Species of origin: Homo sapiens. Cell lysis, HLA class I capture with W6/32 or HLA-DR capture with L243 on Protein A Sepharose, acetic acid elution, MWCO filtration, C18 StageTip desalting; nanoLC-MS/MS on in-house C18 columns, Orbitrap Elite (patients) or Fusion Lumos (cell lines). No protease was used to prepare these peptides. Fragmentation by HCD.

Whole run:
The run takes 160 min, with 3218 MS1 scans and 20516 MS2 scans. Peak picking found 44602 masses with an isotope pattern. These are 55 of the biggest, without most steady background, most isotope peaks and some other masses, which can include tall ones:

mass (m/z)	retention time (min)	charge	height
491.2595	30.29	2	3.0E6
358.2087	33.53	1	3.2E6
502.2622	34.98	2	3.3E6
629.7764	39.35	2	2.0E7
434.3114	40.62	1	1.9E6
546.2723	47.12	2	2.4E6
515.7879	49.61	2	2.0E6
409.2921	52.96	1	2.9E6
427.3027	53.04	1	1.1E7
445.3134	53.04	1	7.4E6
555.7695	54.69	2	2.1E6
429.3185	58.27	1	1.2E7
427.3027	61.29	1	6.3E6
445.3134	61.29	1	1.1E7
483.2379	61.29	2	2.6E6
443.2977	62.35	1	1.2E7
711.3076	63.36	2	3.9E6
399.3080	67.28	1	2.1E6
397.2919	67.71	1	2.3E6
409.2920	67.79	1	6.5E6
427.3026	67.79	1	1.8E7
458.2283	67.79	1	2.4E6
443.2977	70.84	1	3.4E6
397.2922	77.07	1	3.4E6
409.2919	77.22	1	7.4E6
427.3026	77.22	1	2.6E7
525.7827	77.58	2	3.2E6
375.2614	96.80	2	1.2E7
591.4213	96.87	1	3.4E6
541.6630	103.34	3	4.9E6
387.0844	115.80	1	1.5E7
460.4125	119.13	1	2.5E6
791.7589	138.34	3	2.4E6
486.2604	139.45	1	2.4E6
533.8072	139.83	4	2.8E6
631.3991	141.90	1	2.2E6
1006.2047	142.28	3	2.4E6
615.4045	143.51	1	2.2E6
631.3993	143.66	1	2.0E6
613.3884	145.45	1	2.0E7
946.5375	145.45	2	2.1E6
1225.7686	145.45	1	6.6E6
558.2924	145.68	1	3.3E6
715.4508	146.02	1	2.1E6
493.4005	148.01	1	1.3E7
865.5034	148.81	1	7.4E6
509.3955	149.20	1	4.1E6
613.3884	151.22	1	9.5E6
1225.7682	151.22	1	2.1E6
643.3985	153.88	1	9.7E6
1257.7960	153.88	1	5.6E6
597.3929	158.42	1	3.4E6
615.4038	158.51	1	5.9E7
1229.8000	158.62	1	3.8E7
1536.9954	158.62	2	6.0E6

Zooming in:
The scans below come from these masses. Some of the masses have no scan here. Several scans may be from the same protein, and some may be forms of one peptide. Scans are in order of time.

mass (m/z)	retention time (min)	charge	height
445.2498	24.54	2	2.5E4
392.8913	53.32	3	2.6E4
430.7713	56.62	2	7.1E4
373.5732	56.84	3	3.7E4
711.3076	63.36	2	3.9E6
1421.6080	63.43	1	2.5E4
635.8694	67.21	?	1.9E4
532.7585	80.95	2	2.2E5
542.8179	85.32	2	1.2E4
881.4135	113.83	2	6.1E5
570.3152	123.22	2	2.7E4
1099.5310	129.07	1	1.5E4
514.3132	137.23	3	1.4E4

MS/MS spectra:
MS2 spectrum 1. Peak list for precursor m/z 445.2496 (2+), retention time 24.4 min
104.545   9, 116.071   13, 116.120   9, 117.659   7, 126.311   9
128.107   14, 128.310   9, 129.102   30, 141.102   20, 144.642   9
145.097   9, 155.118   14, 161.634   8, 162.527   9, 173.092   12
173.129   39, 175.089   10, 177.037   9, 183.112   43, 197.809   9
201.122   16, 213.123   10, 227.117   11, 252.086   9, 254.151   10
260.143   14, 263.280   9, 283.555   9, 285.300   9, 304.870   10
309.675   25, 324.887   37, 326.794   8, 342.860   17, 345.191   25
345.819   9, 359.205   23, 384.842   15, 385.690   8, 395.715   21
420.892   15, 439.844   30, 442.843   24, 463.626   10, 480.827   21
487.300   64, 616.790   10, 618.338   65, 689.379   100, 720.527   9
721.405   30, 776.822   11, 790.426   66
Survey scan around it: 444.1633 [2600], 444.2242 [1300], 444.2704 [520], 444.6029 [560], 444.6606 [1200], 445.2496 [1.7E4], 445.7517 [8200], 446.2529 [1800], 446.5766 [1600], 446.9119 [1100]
Suggested sequence: VTAMKSRP
ID confidence: high
Fragment annotation:
116.071 → y1
145.097 → internal TA-CO
173.092 → internal TA
173.129 → a2
183.112 → b2-H2O
201.122 → b2
254.151 → b3-H2O
260.143 → internal MK
309.675 → y5^2
345.191 → y6^2
359.205 → y3
395.715 → y7^2
487.300 → y4
618.338 → b6
689.379 → y6
790.426 → y7

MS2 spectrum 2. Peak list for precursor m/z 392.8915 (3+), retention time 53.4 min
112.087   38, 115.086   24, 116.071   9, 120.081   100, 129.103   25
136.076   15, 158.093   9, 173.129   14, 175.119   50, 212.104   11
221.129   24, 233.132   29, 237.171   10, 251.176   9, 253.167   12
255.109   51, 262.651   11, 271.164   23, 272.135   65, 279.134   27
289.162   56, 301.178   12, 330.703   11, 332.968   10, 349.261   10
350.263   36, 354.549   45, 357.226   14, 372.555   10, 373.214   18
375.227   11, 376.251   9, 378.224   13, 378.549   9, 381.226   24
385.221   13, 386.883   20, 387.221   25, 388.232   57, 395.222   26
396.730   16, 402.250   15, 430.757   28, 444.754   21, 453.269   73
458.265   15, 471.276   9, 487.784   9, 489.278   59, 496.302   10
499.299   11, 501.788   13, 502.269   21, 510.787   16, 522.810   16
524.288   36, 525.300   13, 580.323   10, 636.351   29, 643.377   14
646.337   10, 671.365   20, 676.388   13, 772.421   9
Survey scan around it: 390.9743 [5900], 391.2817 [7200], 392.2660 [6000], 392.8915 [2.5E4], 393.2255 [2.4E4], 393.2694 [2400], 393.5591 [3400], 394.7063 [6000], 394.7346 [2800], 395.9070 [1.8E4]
Suggested sequence: DRIRFTVNR
ID confidence: high
Fragment annotation:
112.087 → imm R-NH3
120.081 → imm F
158.093 → y1-NH3
175.119 → y1
255.109 → b2-NH3
262.651 → b4-NH3^2
271.164 → b4^2
272.135 → b2
289.162 → y2
354.549 → y8^3
357.226 → a3
385.221 → b3
386.883 → parent-H2O^3
387.221 → parent-NH3^3
388.232 → y3
395.222 → b6^2
396.730 → y6^2
444.754 → b7^2
453.269 → y7^2
489.278 → y4
522.810 → y8-NH3^2
524.288 → b4-NH3
636.351 → y5
671.365 → b5-NH3
772.421 → b6-NH3

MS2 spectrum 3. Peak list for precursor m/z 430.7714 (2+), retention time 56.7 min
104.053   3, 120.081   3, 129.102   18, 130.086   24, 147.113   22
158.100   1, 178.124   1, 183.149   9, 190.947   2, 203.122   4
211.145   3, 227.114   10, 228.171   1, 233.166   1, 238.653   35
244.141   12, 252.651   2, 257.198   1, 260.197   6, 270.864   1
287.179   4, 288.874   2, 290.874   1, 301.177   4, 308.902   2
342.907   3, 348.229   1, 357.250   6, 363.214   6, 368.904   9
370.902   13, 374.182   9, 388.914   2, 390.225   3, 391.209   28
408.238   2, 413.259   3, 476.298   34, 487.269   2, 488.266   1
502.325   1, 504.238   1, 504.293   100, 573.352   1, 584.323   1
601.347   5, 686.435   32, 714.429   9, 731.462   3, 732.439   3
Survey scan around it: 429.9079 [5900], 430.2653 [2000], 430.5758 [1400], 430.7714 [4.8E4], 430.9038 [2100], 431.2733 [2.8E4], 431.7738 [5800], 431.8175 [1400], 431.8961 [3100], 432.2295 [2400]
Suggested sequence: SRFIPLK
ID confidence: medium
Fragment annotation:
120.081 → imm F
129.102 → y1-H2O
130.086 → y1-NH3
147.113 → y1
183.149 → internal IP-CO
211.145 → internal IP
227.114 → b2-NH3
244.141 → b2
252.651 → b4^2
260.197 → y2
301.177 → b5^2
357.250 → y3
363.214 → a3
374.182 → b3-NH3
391.209 → b3
476.298 → a4
487.269 → b4-NH3
504.293 → b4
573.352 → a5
584.323 → b5-NH3
601.347 → b5
686.435 → a6
714.429 → b6

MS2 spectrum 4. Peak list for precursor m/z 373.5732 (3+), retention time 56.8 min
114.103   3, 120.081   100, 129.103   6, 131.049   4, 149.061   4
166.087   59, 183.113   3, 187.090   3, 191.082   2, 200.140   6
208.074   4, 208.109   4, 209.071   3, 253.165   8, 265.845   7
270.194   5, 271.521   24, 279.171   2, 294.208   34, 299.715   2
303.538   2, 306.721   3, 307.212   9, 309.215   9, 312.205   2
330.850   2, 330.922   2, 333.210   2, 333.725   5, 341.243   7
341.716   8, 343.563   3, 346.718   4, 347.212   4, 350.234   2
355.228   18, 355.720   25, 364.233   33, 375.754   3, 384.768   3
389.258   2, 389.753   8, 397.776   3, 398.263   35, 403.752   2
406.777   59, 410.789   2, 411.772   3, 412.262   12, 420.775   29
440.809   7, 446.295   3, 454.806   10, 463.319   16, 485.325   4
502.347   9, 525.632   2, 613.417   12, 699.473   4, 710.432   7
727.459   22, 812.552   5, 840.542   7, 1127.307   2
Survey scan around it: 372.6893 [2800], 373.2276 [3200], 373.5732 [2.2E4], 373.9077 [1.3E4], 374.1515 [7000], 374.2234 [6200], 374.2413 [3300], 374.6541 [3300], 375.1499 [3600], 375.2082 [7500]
Suggested sequence: IRKSKNILF
ID confidence: high
Fragment annotation:
120.081 → imm F
166.087 → y1
253.165 → b2-NH3
270.194 → b2
279.171 → y2
307.212 → b5^2
355.228 → b6-H2O^2
355.720 → b6-NH3^2
364.233 → b6^2
411.772 → b7-H2O^2
412.262 → b7-NH3^2
420.775 → b7^2
485.325 → b4
613.417 → b5
710.432 → b6-NH3
727.459 → b6
812.552 → a7
840.542 → b7

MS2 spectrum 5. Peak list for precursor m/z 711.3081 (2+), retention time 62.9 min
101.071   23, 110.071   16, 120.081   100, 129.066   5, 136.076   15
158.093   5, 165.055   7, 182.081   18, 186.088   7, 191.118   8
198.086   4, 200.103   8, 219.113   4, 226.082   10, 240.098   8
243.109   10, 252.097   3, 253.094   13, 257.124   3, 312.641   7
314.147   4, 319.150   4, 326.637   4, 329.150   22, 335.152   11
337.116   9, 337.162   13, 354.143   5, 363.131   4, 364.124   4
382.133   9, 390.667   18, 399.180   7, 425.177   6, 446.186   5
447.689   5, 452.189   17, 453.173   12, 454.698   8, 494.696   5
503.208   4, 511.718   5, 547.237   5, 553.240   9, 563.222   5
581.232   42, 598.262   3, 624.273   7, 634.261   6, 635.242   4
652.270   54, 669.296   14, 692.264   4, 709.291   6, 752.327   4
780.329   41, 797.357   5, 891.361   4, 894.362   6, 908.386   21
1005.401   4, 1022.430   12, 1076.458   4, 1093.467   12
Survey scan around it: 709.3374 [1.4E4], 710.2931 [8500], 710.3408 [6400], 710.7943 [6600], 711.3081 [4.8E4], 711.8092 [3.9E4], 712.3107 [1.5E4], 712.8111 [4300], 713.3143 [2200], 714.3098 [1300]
Suggested sequence: AQHDEAQQNAFY
ID confidence: high
Fragment annotation:
101.071 → imm Q
110.071 → imm H
120.081 → imm F
136.076 → imm Y
158.093 → internal NA-CO
182.081 → y1
186.088 → internal NA
191.118 → internal AF-CO
200.103 → b2
219.113 → internal AF
243.109 → internal QN
253.094 → internal HD
257.124 → internal QQ
314.147 → internal QNA
319.150 → b3-H2O
326.637 → b6^2
329.150 → y2
337.162 → b3
364.124 → internal HDE-H2O
382.133 → internal HDE
390.667 → b7^2
446.186 → b8-NH3^2
452.189 → b4
453.173 → internal HDEA
454.698 → b8^2
503.208 → b9-NH3^2
511.718 → b9^2
547.237 → b10^2
553.240 → a5
563.222 → b5-H2O
581.232 → b5
624.273 → a6
634.261 → b6-H2O
635.242 → b6-NH3
652.270 → b6
780.329 → b7
891.361 → b8-NH3
908.386 → b8
1005.401 → b9-NH3
1022.430 → b9
1093.467 → b10

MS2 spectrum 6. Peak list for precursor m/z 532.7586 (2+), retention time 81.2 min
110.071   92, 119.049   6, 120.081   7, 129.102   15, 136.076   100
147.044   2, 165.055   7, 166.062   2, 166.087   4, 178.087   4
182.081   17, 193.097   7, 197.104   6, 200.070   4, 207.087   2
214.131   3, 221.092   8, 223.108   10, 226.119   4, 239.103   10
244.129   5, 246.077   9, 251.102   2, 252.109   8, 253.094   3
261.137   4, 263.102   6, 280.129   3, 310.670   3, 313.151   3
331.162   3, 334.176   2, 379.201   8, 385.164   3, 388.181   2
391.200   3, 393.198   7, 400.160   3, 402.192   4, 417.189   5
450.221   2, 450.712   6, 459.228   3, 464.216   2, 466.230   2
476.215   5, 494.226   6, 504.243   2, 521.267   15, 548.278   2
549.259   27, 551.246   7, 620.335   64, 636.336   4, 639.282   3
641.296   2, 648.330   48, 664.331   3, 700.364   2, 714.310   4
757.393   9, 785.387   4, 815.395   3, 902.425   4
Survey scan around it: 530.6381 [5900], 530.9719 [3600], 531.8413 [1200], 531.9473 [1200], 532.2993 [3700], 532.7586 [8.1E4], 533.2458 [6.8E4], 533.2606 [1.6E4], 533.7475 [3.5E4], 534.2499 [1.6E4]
Suggested sequence: GRMGFVHNF
ID confidence: high
Fragment annotation:
110.071 → imm H
120.081 → imm F
166.087 → y1
197.104 → b2-NH3
214.131 → b2
263.102 → y2-NH3
280.129 → y2
385.164 → b4-NH3
393.198 → b7^2
400.160 → y3-NH3
402.192 → b4
417.189 → y3
450.221 → b8^2
504.243 → y8^2
521.267 → a5
549.259 → b5
620.335 → a6
648.330 → b6
757.393 → a7
785.387 → b7

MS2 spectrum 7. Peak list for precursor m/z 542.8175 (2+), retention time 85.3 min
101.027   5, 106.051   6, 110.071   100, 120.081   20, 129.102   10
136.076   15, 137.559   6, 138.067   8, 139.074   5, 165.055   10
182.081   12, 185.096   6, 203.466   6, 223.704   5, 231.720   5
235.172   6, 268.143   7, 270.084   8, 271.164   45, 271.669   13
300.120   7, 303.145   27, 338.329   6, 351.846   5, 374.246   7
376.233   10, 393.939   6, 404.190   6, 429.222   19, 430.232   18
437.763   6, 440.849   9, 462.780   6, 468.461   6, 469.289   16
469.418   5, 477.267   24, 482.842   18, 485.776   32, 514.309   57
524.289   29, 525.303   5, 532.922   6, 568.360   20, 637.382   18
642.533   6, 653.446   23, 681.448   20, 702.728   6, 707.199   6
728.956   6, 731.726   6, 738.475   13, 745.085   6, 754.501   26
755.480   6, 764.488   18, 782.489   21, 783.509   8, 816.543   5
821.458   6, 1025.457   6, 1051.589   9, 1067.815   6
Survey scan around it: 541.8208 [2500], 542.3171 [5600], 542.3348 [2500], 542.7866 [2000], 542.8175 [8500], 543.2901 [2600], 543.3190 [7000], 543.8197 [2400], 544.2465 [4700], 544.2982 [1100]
Suggested sequence: QRALVITHF
ID confidence: fairly high
Fragment annotation:
110.071 → imm H
120.081 → imm F
268.143 → b2-NH3
303.145 → y2
404.190 → y3
469.289 → b4
568.360 → b5
653.446 → a6
681.448 → b6
764.488 → b7-H2O
782.489 → b7

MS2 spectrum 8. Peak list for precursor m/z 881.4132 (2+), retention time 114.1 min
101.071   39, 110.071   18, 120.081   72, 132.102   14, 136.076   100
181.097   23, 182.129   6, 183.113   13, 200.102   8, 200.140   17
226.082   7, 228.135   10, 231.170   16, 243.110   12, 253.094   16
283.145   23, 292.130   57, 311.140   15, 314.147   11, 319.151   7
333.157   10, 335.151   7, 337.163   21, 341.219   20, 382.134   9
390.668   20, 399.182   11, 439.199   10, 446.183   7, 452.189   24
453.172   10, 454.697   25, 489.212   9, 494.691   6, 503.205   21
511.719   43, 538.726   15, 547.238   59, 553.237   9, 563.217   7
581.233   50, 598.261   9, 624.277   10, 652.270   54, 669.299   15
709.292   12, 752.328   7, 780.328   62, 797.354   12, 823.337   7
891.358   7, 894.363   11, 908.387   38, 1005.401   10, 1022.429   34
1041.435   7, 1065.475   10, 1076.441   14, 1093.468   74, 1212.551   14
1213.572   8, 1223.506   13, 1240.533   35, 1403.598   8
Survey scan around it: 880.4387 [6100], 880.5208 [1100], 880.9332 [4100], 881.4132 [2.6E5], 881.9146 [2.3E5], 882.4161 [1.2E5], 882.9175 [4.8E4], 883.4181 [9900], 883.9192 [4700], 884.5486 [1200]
Against scan 5, this peptide measures about 340.21 Da heavier. Recurring here: that scan's b7, b7^2, b8, b8^2, b9, b9^2, b10 and b10^2.
Suggested sequence: AQHDEAQQNAFYQVL
ID confidence: high
Fragment annotation:
101.071 → imm Q
110.071 → imm H
120.081 → imm F
132.102 → y1
136.076 → imm Y
200.102 → b2
200.140 → internal QV-CO
228.135 → internal QV
231.170 → y2
243.110 → internal QN
253.094 → internal HD
283.145 → internal FY-CO
292.130 → internal YQ
311.140 → internal FY
314.147 → internal QNA
319.151 → b3-H2O
333.157 → internal NAF
337.163 → b3
341.219 → y3-H2O
382.134 → internal HDE
390.668 → b7^2
439.199 → internal FYQ
446.183 → b8-NH3^2
452.189 → b4
453.172 → internal HDEA
454.697 → b8^2
503.205 → b9-NH3^2
511.719 → b9^2
538.726 → b10-NH3^2
547.238 → b10^2
553.237 → a5
563.217 → b5-H2O
581.233 → b5
624.277 → a6
652.270 → b6
780.328 → b7
891.358 → b8-NH3
908.387 → b8
1005.401 → b9-NH3
1022.429 → b9
1065.475 → a10
1076.441 → b10-NH3
1093.468 → b10
1223.506 → b11-NH3
1240.533 → b11
1403.598 → b12

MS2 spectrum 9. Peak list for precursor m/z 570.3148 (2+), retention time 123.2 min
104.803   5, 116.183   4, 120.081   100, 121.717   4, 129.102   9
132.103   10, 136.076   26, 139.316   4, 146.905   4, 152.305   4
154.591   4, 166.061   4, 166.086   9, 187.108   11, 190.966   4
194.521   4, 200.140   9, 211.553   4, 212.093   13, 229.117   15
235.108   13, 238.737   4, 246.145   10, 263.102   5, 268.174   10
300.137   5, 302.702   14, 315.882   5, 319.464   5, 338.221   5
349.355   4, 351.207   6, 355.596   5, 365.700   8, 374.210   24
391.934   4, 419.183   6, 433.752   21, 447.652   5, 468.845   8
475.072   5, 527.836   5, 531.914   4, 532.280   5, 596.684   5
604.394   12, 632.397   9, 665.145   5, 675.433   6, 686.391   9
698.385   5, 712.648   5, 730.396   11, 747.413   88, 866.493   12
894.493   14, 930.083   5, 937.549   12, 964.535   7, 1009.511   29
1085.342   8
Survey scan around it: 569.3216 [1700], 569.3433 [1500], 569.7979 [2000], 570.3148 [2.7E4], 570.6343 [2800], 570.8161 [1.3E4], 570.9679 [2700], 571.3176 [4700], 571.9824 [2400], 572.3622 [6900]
Suggested sequence: KRFSLDFNL
ID confidence: fairly high
Fragment annotation:
120.081 → imm F
132.103 → y1
229.117 → y2-NH3
235.108 → internal FS
246.145 → y2
263.102 → internal DF
268.174 → b2-NH3
365.700 → b6-NH3^2
374.210 → b6^2
604.394 → a5
632.397 → b5
730.396 → b6-NH3
747.413 → b6
866.493 → a7
894.493 → b7

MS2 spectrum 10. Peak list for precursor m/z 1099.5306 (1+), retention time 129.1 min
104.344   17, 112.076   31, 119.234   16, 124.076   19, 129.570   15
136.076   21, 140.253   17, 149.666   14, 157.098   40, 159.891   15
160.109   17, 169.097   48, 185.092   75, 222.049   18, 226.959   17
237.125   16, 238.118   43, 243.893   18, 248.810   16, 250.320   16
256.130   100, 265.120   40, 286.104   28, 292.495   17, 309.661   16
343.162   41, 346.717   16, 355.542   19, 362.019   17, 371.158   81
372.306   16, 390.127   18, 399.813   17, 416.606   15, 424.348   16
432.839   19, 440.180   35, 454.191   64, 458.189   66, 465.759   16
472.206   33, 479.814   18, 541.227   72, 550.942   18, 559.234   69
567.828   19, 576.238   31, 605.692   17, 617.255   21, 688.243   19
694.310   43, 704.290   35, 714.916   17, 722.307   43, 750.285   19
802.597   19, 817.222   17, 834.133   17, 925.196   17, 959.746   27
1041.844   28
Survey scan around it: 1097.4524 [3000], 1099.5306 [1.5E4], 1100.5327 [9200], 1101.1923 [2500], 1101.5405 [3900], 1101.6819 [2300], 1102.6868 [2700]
Suggested sequence: SPASDTYIVF
ID confidence: high
Fragment annotation:
136.076 → imm Y
157.098 → a2
185.092 → b2
256.130 → b3
343.162 → b4
371.158 → internal PASD
440.180 → b5-H2O
458.189 → b5
472.206 → internal PASDT
541.227 → b6-H2O
559.234 → b6
694.310 → a7
704.290 → b7-H2O
722.307 → b7

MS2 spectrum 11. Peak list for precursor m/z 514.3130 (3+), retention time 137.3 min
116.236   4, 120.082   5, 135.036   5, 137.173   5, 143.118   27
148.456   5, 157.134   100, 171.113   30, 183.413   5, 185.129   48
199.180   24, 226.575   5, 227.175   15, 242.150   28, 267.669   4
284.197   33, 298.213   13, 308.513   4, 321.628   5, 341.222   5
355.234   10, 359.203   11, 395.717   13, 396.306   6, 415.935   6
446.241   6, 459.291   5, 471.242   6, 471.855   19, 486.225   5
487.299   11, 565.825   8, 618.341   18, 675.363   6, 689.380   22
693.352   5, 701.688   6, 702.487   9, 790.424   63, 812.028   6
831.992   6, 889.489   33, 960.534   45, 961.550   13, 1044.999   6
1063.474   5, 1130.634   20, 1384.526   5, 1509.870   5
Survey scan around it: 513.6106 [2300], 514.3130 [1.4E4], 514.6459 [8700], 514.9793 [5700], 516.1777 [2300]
Compared with scan 1, the neutral mass is about 651.43 Da heavier. Recurring here: that scan's y3, y4, y6, y7 and y7^2.
Suggested sequence: AILLGLAVTAMKSRP
ID confidence: high
Fragment annotation:
143.118 → internal LG-CO
157.134 → a2
171.113 → internal LG
185.129 → b2
199.180 → internal IL-CO
227.175 → internal IL
242.150 → internal GLA
284.197 → internal LLG
298.213 → b3
355.234 → internal LGLA
359.203 → y3
395.717 → y7^2
487.299 → y4
565.825 → y11^2
618.341 → y5
689.380 → y6
790.424 → y7
889.489 → y8
960.534 → y9
1130.634 → y11

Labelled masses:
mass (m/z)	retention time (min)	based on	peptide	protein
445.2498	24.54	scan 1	VTAMKSRP	HIGD2A
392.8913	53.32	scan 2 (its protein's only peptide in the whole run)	DRIRFTVNR	BTBD1 (rests on one peptide)
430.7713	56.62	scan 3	SRFIPLK (uncertain)	-
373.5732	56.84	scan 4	IRKSKNILF	NACA (or a close relative)
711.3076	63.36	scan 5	AQHDEAQQNAFY	spa of Staphylococcus aureus, a contaminant
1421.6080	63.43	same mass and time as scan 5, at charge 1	AQHDEAQQNAFY	spa of Staphylococcus aureus, a contaminant
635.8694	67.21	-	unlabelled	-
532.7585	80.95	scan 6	GRMGFVHNF	RASGRP2
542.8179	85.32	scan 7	QRALVITHF	RASGRP2
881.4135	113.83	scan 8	AQHDEAQQNAFYQVL	spa of Staphylococcus aureus, a contaminant
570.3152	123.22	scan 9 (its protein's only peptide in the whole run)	KRFSLDFNL	YY1 (or a close relative) (rests on one peptide)
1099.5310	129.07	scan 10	SPASDTYIVF	NACA
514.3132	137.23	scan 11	AILLGLAVTAMKSRP	HIGD2A

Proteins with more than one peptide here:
- Scans 1 and 11: 2 peptides of HIG1 domain family member 2A, mitochondrial (HIGD2A, Q9BW72). These scans cover residues 92-106 of its 106 residues.
- Scans 4 and 10: 2 peptides of Nascent polypeptide-associated complex subunit alpha (NACA, Q13765). These scans cover residues 96-104 and 114-123 of its 215 residues. 1 of the peptides could also come from a close relative.
- Scans 5 and 8: 2 peptides of Immunoglobulin G-binding protein A (spa, P38507, Staphylococcus aureus), a common contaminant. These scans cover residues 37-51 of its 508 residues.
- Scans 6 and 7: 2 peptides of RAS guanyl-releasing protein 2 (RASGRP2, Q7LDG7). These scans cover residues 219-227 and 493-501 of its 609 residues.